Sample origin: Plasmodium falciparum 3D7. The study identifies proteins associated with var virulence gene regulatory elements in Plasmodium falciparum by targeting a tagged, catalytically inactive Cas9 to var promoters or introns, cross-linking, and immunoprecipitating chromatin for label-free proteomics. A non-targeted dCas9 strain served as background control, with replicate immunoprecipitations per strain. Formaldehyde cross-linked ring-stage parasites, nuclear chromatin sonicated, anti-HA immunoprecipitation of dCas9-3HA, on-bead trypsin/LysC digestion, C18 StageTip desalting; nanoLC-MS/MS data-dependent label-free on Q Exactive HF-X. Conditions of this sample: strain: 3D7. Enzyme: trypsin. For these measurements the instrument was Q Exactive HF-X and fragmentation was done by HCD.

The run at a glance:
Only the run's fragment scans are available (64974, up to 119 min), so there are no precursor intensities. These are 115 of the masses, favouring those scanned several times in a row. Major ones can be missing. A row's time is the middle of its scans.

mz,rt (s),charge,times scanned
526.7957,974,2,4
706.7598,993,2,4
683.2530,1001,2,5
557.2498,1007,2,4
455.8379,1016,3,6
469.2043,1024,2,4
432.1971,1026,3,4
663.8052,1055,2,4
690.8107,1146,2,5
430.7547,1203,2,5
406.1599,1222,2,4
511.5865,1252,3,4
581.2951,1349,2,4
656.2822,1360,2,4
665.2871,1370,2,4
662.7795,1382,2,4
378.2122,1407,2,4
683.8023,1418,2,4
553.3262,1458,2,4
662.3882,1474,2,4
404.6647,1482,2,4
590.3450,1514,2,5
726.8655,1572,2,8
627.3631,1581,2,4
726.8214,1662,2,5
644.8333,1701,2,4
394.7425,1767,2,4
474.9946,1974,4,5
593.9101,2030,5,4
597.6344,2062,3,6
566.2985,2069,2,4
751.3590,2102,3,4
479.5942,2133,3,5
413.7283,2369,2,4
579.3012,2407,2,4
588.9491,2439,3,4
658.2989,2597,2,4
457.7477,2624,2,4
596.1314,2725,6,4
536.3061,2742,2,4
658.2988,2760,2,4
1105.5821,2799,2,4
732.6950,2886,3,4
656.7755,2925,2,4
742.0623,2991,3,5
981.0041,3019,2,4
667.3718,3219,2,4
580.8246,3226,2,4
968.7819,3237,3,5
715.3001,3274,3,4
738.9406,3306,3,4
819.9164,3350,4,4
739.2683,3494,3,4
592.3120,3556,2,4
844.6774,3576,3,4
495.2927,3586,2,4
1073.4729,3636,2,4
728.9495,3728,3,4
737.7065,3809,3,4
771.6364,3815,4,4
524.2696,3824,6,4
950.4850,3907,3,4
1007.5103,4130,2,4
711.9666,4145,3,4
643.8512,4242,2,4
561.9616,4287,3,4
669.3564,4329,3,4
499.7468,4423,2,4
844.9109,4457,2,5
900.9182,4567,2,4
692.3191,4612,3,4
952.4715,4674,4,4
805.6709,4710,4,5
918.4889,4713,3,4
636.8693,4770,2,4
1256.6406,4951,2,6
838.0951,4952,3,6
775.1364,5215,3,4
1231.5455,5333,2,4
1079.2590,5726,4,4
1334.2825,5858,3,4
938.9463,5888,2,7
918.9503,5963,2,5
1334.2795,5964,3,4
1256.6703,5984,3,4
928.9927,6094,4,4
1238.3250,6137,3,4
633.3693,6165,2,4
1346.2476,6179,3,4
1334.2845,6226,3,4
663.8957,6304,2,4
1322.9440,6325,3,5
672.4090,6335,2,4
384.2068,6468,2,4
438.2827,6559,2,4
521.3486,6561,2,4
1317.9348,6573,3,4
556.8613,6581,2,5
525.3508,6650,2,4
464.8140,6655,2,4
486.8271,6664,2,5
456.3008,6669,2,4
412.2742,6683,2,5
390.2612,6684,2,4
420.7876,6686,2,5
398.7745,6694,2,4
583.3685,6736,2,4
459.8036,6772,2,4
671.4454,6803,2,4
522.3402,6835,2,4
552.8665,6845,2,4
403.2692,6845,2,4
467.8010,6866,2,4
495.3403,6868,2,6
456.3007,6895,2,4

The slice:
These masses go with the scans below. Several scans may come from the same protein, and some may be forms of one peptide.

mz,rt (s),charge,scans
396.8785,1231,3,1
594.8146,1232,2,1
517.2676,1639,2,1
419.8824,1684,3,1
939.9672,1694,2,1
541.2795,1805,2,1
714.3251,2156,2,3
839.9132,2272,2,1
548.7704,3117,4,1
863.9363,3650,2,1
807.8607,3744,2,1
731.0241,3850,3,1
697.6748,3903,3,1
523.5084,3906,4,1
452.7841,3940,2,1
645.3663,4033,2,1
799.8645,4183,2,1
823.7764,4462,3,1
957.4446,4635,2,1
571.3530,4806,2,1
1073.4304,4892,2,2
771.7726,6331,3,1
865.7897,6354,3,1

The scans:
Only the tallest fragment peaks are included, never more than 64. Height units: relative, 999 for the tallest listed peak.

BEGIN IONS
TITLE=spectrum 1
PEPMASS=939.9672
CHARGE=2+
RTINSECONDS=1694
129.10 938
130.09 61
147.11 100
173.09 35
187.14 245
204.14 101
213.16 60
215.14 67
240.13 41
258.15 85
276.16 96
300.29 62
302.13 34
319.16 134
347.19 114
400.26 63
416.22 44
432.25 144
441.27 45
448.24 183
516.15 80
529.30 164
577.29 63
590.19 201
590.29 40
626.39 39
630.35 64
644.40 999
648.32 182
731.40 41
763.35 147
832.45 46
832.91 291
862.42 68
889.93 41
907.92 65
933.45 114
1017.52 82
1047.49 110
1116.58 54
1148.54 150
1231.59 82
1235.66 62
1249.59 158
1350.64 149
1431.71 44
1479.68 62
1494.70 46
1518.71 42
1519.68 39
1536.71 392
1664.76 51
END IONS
Fragment ions:
y1 +K	147.11
y2 +E	276.16
y3 +A	347.19
y4 +T	448.24
y5 +E	577.29
y6 +A	648.32
y7 +D	763.35
y8 +V	862.42
y9 +A	933.45
y10 +N	1047.49
y11 +T	1148.54
y12 +T	1249.59
y13 +T	1350.64
y14 +E	1479.68
y15 +G	1536.71
y16²⁺ +K	832.91
b2 +TL	215.14
b4 +KG	400.26
b5 +E	529.30
b6 +T	630.35
b7 +T	731.40
b8 +T	832.45
b10 +NA	1017.52
b11 +V	1116.58
b14 +DAE	1431.71
y1-H2O	129.10
y1-NH3	130.09
y2-H2O	258.15
y15-H2O	1518.71
y15-NH3	1519.68
a2	187.14
int. TA	173.09
int. KGET	416.22
Plausible peptides:
- TLKGETTTNAVDAETAEK (prob. 75%)

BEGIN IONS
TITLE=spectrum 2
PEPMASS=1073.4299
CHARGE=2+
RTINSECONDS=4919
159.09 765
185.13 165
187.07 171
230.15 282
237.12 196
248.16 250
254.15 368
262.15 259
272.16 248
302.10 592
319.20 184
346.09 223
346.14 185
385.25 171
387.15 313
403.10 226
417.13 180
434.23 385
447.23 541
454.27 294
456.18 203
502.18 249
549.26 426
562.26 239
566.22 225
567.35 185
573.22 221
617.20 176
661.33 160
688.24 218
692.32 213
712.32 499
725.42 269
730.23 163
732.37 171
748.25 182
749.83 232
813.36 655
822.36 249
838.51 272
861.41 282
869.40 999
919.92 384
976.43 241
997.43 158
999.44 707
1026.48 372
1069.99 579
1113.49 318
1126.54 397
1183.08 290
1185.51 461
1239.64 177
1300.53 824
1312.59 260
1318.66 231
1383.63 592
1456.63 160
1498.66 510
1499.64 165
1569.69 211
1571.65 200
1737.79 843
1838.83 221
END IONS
Fragment ions: none
Plausible peptides: unknown

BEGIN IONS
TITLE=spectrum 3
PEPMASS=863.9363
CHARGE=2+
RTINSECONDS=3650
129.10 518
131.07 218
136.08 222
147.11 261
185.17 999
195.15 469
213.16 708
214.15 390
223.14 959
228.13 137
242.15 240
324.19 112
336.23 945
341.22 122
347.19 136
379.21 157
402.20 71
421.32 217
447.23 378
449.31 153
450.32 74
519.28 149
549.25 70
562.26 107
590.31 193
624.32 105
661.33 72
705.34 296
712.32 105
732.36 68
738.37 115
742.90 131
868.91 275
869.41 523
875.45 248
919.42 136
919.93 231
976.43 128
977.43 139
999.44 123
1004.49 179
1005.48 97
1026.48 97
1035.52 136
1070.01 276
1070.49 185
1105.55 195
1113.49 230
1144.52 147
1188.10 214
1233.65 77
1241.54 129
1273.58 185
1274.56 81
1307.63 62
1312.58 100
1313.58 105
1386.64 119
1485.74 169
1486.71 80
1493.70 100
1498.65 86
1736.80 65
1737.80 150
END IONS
Fragment ions:
y1 +K	147.11
y5	624.32
y6 +N	738.37
y9 +NYE	1144.52
y10 +E	1273.58
y11 +L	1386.64
y12 +V	1485.74
b2 +QI	242.15
b3 +V	341.22
y1-H2O	129.10
b3-NH3	324.19
a2	214.15
imm Y	136.08
Plausible peptides:
- QIVLENYENSYLNK (prob. 99%)

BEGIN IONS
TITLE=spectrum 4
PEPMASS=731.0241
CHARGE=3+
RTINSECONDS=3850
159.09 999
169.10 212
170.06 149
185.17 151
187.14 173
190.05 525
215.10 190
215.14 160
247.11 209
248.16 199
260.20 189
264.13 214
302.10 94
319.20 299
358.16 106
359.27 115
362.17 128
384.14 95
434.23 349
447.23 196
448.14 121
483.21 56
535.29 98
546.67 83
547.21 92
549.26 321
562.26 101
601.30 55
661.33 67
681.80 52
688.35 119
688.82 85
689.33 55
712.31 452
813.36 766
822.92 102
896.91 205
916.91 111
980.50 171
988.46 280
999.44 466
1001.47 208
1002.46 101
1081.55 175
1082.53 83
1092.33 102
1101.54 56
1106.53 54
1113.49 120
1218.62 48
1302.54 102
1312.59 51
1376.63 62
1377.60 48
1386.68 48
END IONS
Fragment ions:
y2 +LK	260.20
y3 +V	359.27
y8	980.50
y9 +T	1081.55
b1 +(ac)-M(ox)	190.05
b3 +EE	448.14
b4 +V	547.21
b15²⁺	916.91
b3-CH4SO	384.14
Plausible peptides:
- (ac)-M(ox)EEVIKNAHTYDVEDVLK (prob. 90%)

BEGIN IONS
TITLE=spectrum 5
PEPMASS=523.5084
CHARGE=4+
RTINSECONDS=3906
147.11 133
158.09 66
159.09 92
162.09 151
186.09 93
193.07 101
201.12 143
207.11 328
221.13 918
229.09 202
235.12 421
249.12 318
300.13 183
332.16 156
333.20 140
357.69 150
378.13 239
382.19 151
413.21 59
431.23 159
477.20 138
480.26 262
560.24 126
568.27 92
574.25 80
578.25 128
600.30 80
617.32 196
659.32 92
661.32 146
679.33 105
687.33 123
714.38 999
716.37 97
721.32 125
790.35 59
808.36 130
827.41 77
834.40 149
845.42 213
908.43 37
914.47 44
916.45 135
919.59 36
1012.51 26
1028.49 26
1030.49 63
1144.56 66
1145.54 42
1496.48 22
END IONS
Fragment ions:
y1 +K	147.11
y2 +W	333.20
y3 +F	480.26
y4 +H	617.32
y5 +P	714.38
y5²⁺	357.69
y6 +M	845.42
y7 +A	916.45
y8 +N	1030.49
y9³⁺ +N	382.19
b6	721.32
b7 +L	834.40
a2	207.11
int. NA-CO	158.09
int. NA	186.09
int. NN	229.09
int. PH	235.12
int. NNA	300.13
int. PHFW	568.27
imm W	159.09
Plausible peptides:
- FSNEKDLLNNAMPHFWK (prob. 99%)

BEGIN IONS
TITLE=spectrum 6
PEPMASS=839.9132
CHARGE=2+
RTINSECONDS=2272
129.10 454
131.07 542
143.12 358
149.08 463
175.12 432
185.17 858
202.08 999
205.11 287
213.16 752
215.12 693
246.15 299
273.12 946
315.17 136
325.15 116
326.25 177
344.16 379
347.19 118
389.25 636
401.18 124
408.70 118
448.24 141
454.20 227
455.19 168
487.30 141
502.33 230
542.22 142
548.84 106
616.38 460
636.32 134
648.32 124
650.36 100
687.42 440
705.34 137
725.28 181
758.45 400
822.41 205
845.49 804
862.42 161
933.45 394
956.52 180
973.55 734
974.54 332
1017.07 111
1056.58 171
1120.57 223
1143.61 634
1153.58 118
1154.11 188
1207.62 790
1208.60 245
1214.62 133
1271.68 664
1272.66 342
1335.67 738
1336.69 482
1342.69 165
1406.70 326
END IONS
Fragment ions:
y1 +R	175.12
y3 +TL	389.25
y4 +I	502.33
y5 +N	616.38
y6 +A	687.42
y7 +A	758.45
y8 +S	845.49
y9 +Q	973.55
y10 +M(ox)	1120.57
y11 +S	1207.62
y13 +GA	1335.67
y14 +A	1406.70
b2 +NS	202.08
b3 +A	273.12
b4 +A	344.16
b5 +G	401.18
y9-NH3	956.52
y11-CH4SO	1143.61
y13-CH4SO	1271.68
b6-H2O	454.20
b6-NH3	455.19
b7-NH3	542.22
Plausible peptides:
- NSAAGASM(ox)QSAANITLR (prob. 99%)

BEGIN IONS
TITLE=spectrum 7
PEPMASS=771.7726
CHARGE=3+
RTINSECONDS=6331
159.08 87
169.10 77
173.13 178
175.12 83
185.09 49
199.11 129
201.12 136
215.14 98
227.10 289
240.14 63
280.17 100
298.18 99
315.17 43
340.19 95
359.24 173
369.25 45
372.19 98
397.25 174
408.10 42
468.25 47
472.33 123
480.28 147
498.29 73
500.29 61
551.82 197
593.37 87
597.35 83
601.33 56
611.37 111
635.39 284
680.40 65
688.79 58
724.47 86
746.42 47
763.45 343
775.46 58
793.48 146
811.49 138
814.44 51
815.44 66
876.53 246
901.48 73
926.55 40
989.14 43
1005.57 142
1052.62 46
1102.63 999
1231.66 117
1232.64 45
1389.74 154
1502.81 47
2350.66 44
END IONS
Fragment ions:
y1 +R	175.12
y3 +AL	359.24
y4 +I	472.33
y5 +Y	635.39
y6 +Q	763.45
y7 +I	876.53
y8 +E	1005.57
y9 +P	1102.63
y9²⁺	551.82
y10 +E	1231.66
y12 +SA	1389.74
y13 +L	1502.81
b2 +LS	201.12
b3 +P	298.18
b5 +SL	498.29
b6 +V	597.35
b8 +TL	811.49
y6-NH3	746.42
b3-H2O	280.17
b5-H2O	480.28
b7-H2O	680.40
b8-H2O	793.48
a2	173.13
int. SA	159.08
int. SP	185.09
int. EP-CO	199.11
int. TL	215.14
int. EP	227.10
int. PEI	340.19
int. PSLV	397.25
int. PEIQ	468.25
int. PSLVTL	611.37
Plausible peptides:
- LSPSLVTLLSAEPEIQYIALR (prob. 99%)

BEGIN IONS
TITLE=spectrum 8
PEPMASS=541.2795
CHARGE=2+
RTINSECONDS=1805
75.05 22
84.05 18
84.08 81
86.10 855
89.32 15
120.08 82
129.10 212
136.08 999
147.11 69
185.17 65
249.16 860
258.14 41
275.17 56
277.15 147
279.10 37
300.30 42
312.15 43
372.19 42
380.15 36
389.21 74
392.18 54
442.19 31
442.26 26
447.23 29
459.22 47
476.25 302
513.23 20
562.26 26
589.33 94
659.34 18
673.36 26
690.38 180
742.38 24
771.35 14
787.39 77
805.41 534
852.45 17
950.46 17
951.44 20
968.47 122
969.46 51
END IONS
Fragment ions:
y1 +K	147.11
y2 +Q	275.17
y3 +N	389.21
y4 +S	476.25
y5 +I	589.33
y6 +T	690.38
y7 +D	805.41
y8 +Y	968.47
b2 +LY	277.15
b3 +D	392.18
y1-H2O	129.10
y2-NH3	258.14
y3-NH3	372.19
y4-NH3	459.22
y6-NH3	673.36
y8-H2O	950.46
y8-NH3	951.44
a2	249.16
int. YD	279.10
int. YDT	380.15
imm Q-NH3	84.05
imm K-NH3	84.08
imm L/I	86.10
imm Y	136.08
Plausible peptides:
- LYDTISNQK (prob. 99%)

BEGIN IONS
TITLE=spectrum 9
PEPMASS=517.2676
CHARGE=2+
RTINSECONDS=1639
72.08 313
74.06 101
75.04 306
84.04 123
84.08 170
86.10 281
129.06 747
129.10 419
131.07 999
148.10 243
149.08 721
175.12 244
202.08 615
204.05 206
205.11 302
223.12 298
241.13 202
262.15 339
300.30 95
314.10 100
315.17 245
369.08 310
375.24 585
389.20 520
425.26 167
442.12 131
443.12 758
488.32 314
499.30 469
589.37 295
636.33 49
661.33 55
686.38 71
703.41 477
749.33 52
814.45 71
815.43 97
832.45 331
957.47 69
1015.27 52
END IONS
Fragment ions:
y1 +R	175.12
y2 +S	262.15
y3 +I	375.24
y4 +I	488.32
y5 +T	589.37
y6 +N	703.41
y7 +E	832.45
b2 +SN	202.08
y6-NH3	686.38
y7-H2O	814.45
y7-NH3	815.43
b3-NH3	314.10
imm T	74.06
imm E-H2O	84.04
imm L/I	86.10
Plausible peptides:
- SNENTIISR (prob. 99%)

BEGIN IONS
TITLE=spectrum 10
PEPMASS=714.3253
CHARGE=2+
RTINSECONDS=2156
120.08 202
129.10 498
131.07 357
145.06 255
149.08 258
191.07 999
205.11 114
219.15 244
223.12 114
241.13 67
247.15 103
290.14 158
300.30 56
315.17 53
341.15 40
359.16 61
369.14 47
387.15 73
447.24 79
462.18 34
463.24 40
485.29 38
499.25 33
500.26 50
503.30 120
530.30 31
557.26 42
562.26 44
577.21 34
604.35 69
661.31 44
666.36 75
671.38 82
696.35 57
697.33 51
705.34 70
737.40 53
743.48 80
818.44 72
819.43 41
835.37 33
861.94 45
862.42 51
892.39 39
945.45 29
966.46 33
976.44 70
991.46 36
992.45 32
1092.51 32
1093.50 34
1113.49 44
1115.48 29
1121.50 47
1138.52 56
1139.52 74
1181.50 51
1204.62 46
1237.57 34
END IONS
Fragment ions: none
Plausible peptides: unidentified

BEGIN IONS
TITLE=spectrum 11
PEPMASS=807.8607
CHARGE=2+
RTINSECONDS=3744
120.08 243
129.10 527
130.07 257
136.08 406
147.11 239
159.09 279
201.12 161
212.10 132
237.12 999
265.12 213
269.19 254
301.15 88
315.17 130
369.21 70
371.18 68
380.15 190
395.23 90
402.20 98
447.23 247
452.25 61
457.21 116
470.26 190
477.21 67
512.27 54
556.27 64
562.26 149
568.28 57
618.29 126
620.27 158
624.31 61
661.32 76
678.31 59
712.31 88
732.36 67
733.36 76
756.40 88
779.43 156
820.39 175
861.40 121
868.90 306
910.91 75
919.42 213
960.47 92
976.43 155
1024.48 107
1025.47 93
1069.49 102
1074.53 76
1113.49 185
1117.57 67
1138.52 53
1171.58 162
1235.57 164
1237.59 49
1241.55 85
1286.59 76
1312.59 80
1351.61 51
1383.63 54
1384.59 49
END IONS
Fragment ions:
y1 +K	147.11
y3 +YM(ox)	457.21
y4 +Y	620.27
y5 +L	733.36
y6 +S	820.39
y8 +GF	1024.48
y9 +N	1138.52
y10 +P	1235.57
y10²⁺	618.29
b2 +TY	265.12
b3 +D	380.15
y1-H2O	129.10
y6-CH4SO	756.40
y9-CH4SO	1074.53
y10-CH4SO	1171.58
a2	237.12
imm F	120.08
imm Y	136.08
Plausible peptides:
- TYDPNGFSLYYM(ox)K (prob. 99%)

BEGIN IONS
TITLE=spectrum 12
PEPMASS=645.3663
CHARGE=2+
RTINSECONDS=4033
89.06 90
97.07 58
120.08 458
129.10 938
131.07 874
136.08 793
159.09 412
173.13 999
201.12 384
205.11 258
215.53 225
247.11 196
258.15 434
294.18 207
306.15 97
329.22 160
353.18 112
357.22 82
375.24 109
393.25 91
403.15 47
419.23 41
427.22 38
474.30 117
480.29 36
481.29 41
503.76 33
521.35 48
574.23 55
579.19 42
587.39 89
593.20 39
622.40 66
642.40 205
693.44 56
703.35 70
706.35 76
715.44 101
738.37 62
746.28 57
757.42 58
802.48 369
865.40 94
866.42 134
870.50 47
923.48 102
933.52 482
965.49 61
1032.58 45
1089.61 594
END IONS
Fragment ions:
y3 +LSR	375.24
y4 +V	474.30
y5 +L	587.39
y6 +Q	715.44
y7 +S	802.48
y8 +M	933.52
y10 +GV	1089.61
b2 +SI	201.12
b3 +G	258.15
b4 +V	357.22
b7 +MSQ	703.35
a2	173.13
a4	329.22
Plausible peptides:
- SIGVMSQLVLSR (prob. 99%)

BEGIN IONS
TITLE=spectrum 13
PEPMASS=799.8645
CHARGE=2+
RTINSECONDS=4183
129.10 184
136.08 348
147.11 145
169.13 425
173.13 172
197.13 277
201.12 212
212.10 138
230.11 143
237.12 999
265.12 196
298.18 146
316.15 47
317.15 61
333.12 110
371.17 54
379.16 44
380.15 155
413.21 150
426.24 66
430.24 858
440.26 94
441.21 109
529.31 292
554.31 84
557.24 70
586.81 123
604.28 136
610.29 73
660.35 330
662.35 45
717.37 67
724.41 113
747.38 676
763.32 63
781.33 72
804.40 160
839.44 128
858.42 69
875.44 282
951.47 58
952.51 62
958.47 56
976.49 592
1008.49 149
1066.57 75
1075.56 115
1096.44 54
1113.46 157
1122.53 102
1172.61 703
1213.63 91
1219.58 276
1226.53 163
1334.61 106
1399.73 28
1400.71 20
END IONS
Compared with scan 11, the neutral mass is about 15.99 Da lighter. Recurring here: scan 11's b2, b3 and y1. Shifted by that mass: that scan's y3 to 441.21, y4 to 604.28, y5 to 717.37, y6 to 804.40, y8 to 1008.49.
Fragment ions:
y1 +K	147.11
y3 +YM	441.21
y4 +Y	604.28
y5 +L	717.37
y6 +S	804.40
y7 +F	951.47
y8 +G	1008.49
y9 +N	1122.53
y10 +P	1219.58
y10²⁺	610.29
y11 +D	1334.61
b2 +TY	265.12
b3 +D	380.15
y1-H2O	129.10
a2	237.12
imm Y	136.08
Plausible peptides:
- TYDPNGFSLYYMK (prob. 99%)

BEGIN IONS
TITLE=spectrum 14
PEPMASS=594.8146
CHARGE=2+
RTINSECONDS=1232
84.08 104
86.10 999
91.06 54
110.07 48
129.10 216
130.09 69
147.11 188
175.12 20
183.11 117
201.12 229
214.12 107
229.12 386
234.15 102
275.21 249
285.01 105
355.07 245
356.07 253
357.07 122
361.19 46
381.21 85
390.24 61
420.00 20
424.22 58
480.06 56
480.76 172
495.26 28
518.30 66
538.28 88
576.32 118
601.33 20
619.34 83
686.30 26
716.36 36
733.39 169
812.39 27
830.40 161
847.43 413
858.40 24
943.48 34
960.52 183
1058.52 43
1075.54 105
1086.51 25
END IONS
Fragment ions:
y1 +K	147.11
y2 +K	275.21
y3 +D	390.24
y4 +Q	518.30
y5 +T	619.34
y6 +N	733.39
y7 +N	847.43
y7²⁺	424.22
y8 +I	960.52
y8²⁺	480.76
y9 +D	1075.54
y9²⁺	538.28
b2 +LD	229.12
y1-H2O	129.10
y1-NH3	130.09
y5-H2O	601.33
y6-NH3	716.36
y7-NH3	830.40
y8-NH3	943.48
y9-NH3	1058.52
a2	201.12
imm K-NH3	84.08
imm L/I	86.10
Plausible peptides:
- LDINNTQDKK (prob. 99%)

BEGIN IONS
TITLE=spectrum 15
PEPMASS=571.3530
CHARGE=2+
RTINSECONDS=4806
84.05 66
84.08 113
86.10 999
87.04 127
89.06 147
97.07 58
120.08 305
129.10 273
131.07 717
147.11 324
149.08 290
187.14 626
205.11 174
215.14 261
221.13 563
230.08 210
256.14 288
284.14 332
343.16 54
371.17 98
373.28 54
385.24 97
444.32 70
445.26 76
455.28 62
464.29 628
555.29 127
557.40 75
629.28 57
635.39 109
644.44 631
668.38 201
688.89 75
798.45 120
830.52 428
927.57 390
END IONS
Fragment ions:
y1 +K	147.11
y3 +LL	373.28
y4 +A	444.32
y5 +L	557.40
y6 +S	644.44
y7 +W	830.52
y8 +P	927.57
y8²⁺	464.29
b2 +LT	215.14
y1-H2O	129.10
y8-H2O²⁺	455.28
a2	187.14
int. PW-CO	256.14
int. PW	284.14
int. PWS	371.17
int. PWSLA	555.29
int. PWSLAL	668.38
imm K-NH3	84.08
imm L/I	86.10
Plausible peptides:
- LTPWSLALLK (prob. 99%)

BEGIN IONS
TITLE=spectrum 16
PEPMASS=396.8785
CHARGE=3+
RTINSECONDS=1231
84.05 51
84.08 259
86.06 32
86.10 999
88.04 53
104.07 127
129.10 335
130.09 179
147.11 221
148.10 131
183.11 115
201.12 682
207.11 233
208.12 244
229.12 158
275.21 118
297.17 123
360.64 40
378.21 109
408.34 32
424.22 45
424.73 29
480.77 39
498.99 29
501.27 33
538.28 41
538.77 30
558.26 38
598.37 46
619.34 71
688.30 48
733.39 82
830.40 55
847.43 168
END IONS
The same neutral mass as scan 14, at another charge and at about the same time. The peaks in common include that scan's b2, y1, y2, y5, y6, y7 and y7²⁺.
Fragment ions:
y1 +K	147.11
y2 +K	275.21
y5 +TQD	619.34
y6 +N	733.39
y7 +N	847.43
y7²⁺	424.22
b2 +LD	229.12
y1-H2O	129.10
y1-NH3	130.09
y4-NH3	501.27
y7-NH3	830.40
a2	201.12
imm Q-NH3	84.05
imm K-NH3	84.08
imm L/I	86.10
imm D	88.04
Plausible peptides:
- LDINNTQDKK (prob. 99%)

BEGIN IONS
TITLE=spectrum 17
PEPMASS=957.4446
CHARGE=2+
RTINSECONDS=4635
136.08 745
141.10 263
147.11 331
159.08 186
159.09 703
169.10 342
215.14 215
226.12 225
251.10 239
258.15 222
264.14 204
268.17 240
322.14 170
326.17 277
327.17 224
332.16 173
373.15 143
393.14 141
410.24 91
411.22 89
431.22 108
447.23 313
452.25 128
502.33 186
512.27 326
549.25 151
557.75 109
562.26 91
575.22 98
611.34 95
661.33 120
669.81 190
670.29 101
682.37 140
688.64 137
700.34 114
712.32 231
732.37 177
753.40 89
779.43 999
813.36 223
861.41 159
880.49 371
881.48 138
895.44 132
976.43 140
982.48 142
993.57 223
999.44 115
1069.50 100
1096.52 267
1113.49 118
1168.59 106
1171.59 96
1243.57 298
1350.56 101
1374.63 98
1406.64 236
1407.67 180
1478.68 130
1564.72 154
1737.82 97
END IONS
Fragment ions:
y1 +K	147.11
y4 +IIE	502.33
y6 +DD	732.37
y7 +Y	895.44
y8 +S	982.48
y9 +N	1096.52
y10 +F	1243.57
y11 +Y	1406.64
y13 +SA	1564.72
b2 +YS	251.10
y2-H2O	258.15
b3-H2O	332.16
int. SAY	322.14
imm Y	136.08
Plausible peptides:
- YSVSAYFNSYDDIIEK (prob. 99%)

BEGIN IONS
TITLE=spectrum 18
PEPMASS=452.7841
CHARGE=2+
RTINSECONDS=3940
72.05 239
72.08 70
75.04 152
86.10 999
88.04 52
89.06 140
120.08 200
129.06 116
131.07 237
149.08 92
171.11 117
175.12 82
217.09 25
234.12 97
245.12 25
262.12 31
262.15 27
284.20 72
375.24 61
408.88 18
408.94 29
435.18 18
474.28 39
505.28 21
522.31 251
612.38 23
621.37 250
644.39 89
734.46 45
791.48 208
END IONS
Fragment ions:
y1 +R	175.12
y2 +S	262.15
y3 +L	375.24
y4 +F	522.31
y5 +V	621.37
y6 +I	734.46
y7 +G	791.48
b2 +IG	171.11
b3 +I	284.20
y2-NH3	245.12
y4-NH3	505.28
imm V	72.08
imm L/I	86.10
imm F	120.08
Plausible peptides:
- IGIVFLSR (prob. 99%)

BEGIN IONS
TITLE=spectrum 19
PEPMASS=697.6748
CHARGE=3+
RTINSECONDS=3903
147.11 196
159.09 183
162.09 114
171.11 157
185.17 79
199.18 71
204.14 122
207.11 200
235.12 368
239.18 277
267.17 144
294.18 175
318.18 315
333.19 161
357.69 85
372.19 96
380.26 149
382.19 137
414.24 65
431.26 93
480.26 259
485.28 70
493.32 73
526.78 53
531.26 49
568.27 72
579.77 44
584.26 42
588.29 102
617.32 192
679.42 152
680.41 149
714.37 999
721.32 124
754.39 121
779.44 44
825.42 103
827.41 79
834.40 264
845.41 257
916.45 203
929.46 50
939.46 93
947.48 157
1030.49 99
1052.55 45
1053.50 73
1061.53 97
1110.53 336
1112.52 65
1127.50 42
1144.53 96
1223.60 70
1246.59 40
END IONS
The same neutral mass as scan 5, in a different charge state and at about the same time. Shared peaks include scan 5's y2, y3, y4, y5, y5²⁺, y6, y7 and y8.
Fragment ions:
y1 +K	147.11
y2 +W	333.19
y3 +F	480.26
y4 +H	617.32
y5 +P	714.37
y5²⁺	357.69
y6 +M	845.41
y7 +A	916.45
y8 +N	1030.49
y9 +N	1144.53
b6	721.32
b7 +L	834.40
b8 +L	947.48
b9 +N	1061.53
b9²⁺	531.26
b10²⁺ +N	588.29
b11 +A	1246.59
y9-NH3	1127.50
b8-H2O	929.46
b10-NH3²⁺	579.77
a2	207.11
int. NEK	372.19
int. PHF	382.19
int. PHFW	568.27
imm W	159.09
Plausible peptides:
- FSNEKDLLNNAMPHFWK (prob. 99%)

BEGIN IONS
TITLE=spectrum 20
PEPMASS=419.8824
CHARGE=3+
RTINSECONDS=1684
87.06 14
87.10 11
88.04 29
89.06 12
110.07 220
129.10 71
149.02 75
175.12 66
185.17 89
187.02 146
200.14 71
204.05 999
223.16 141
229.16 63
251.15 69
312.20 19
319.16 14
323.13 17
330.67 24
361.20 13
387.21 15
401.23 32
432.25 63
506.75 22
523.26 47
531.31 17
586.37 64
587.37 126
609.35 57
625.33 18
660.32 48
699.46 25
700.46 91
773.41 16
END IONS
Fragment ions:
y1 +R	175.12
y4 +NYA	523.26
y5 +H	660.32
y5²⁺	330.67
y6 +I	773.41
y6²⁺	387.21
b8²⁺	506.75
a1	87.06
a2	200.14
imm H	110.07
Plausible peptides:
- NIEQIHNYAR (prob. 99%)

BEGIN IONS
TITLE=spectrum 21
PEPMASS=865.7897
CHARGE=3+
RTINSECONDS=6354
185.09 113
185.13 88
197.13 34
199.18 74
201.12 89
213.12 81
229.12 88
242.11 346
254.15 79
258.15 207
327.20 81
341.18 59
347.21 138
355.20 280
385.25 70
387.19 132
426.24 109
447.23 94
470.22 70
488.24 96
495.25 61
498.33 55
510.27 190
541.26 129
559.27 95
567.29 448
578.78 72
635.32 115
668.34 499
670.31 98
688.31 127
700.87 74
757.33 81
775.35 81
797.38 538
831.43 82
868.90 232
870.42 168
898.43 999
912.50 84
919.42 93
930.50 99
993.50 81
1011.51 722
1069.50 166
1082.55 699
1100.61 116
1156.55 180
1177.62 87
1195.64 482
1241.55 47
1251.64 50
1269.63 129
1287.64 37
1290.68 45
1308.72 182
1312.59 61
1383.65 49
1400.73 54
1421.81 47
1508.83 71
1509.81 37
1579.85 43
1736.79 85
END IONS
Fragment ions:
y3 +TAR	347.21
y4 +Y	510.27
y5 +G	567.29
y6 +T	668.34
y7 +E	797.38
y8 +T	898.43
y9 +L	1011.51
y10 +A	1082.55
y11 +I	1195.64
y12 +I	1308.72
y13 +L	1421.81
y14 +S	1508.83
b3 +SAV	258.15
b4 +E	387.19
b5 +T	488.24
b6 +A	559.27
b7 +E	688.31
b8 +S	775.35
b13	1287.64
b14 +I	1400.73
y9-H2O	993.50
y11-H2O	1177.62
b5-H2O	470.22
b6-H2O	541.26
b7-H2O	670.31
b9-H2O	870.42
b12-H2O	1156.55
b13-H2O	1269.63
int. IA	185.13
int. SI	201.12
int. VE	229.12
int. ASLI	385.25
Plausible peptides:
- SAVETAESIQASLIIALTETGYTAR (prob. 99%)

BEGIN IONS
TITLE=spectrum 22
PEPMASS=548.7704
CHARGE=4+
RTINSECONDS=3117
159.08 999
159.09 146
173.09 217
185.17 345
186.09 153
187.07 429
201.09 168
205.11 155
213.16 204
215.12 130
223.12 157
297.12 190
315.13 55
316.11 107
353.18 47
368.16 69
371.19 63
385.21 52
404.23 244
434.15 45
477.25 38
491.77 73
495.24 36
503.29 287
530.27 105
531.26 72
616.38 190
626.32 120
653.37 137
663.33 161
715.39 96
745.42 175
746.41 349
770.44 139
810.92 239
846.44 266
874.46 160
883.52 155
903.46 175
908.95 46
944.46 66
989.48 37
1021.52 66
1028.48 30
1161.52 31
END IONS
Fragment ions: none
Plausible peptides: not identified

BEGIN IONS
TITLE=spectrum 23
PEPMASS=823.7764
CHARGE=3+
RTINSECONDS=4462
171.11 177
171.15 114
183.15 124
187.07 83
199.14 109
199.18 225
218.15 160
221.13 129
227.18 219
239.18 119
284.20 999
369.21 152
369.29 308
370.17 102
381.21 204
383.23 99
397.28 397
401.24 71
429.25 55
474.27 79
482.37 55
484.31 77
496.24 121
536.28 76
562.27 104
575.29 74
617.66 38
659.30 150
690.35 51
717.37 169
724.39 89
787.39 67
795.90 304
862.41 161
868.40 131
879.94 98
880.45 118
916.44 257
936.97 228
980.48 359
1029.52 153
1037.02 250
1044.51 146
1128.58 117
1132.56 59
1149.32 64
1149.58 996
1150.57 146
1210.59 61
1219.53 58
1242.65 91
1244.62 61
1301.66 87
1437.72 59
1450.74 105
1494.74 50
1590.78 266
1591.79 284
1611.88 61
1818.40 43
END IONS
Fragment ions:
y2 +AK	218.15
y3 +Y	381.21
y4 +D	496.24
y5 +Y	659.30
y8 +SGI	916.44
y9 +I	1029.52
y10 +V	1128.58
y11 +N	1242.65
y12²⁺ +H	690.35
y15 +PGG	1590.78
y15²⁺	795.90
y17²⁺ +PA	879.94
y19²⁺ +GG	936.97
y20²⁺ +S	980.48
y21²⁺ +L	1037.02
b2 +IG	171.11
b3 +I	284.20
b4 +I	397.28
y15-NH3²⁺	787.39
a4	369.29
int. II-CO	199.18
int. II	227.18
int. PGGHNV	562.27
y17²⁺ isotope	880.45
y15 isotope	1591.79
Plausible peptides:
- IGIILSGGPAPGGHNVISGIYDYAK (prob. 99%)

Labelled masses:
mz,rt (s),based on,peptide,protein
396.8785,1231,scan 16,LDINNTQDKK,"Elongation factor 1-gamma, putative (A0A5K1K967)"
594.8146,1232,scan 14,LDINNTQDKK,"Elongation factor 1-gamma, putative (A0A5K1K967)"
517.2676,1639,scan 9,SNENTIISR,P-type Ca(2+) transporter (Q76NN8)
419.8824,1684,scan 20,NIEQIHNYAR,Phospholipid/glycerol acyltransferase domain-containing protein (Q8IKZ8)
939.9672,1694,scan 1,TLKGETTTNAVDAETAEK (uncertain),-
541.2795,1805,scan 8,LYDTISNQK,"Elongation factor 1-gamma, putative (A0A5K1K967)"
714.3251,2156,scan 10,unassigned,-
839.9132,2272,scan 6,NSAAGASM(ox)QSAANITLR,Pyruvate kinase (C6KTA4)
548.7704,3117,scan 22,unassigned,-
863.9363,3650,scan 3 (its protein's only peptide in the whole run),QIVLENYENSYLNK,"Nucleolar complex protein 2, putative (Q8IDT3) (rests on one peptide)"
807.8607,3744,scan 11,TYDPNGFSLYYM(ox)K,"Elongation factor 1-gamma, putative (A0A5K1K967)"
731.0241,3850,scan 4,(ac)-M(ox)EEVIKNAHTYDVEDVLK,P-type Ca(2+) transporter (Q76NN8)
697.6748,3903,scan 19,FSNEKDLLNNAMPHFWK,"Elongation factor 1-gamma, putative (A0A5K1K967)"
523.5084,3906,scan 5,FSNEKDLLNNAMPHFWK,"Elongation factor 1-gamma, putative (A0A5K1K967)"
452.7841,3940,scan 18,IGIVFLSR,Probable ATP-dependent 6-phosphofructokinase (Q8I2Z8)
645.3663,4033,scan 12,SIGVMSQLVLSR,Citrate synthase (Q8I6U7)
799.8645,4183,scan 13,TYDPNGFSLYYMK,"Elongation factor 1-gamma, putative (A0A5K1K967)"
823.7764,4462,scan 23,IGIILSGGPAPGGHNVISGIYDYAK,Probable ATP-dependent 6-phosphofructokinase (Q8I2Z8)
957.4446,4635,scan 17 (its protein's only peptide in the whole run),YSVSAYFNSYDDIIEK,Uncharacterized protein (Q8IEG2) (rests on one peptide)
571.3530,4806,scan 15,LTPWSLALLK,Probable ATP-dependent 6-phosphofructokinase (Q8I2Z8)
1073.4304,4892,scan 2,unassigned,-
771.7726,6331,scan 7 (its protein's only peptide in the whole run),LSPSLVTLLSAEPEIQYIALR,AP complex subunit beta (Q8I3I6) (rests on one peptide)
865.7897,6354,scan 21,SAVETAESIQASLIIALTETGYTAR,Pyruvate kinase (C6KTA4)

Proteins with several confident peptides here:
- Scans 4 and 9: 2 peptides of P-type Ca(2+) transporter (PF3D7_0106300, Q76NN8). These scans cover residues 1-18 and 482-490 of its 1228 residues.
- Scans 5, 8, 11, 13, 14, 16 and 19: 4 peptides of Elongation factor 1-gamma, putative (PF3D7_1338300, A0A5K1K967). These scans cover residues 180-188, 272-301 and 378-387 of its 411 residues.
- Scans 6 and 21: 2 peptides of Pyruvate kinase (PF3D7_0626800, C6KTA4). These scans cover residues 8-24 and 400-424 of its 511 residues.
- Scans 15, 18 and 23: 3 peptides of Probable ATP-dependent 6-phosphofructokinase (PF3D7_0915400, Q8I2Z8). These scans cover residues 182-206, 853-860 and 1143-1152 of its 1418 residues.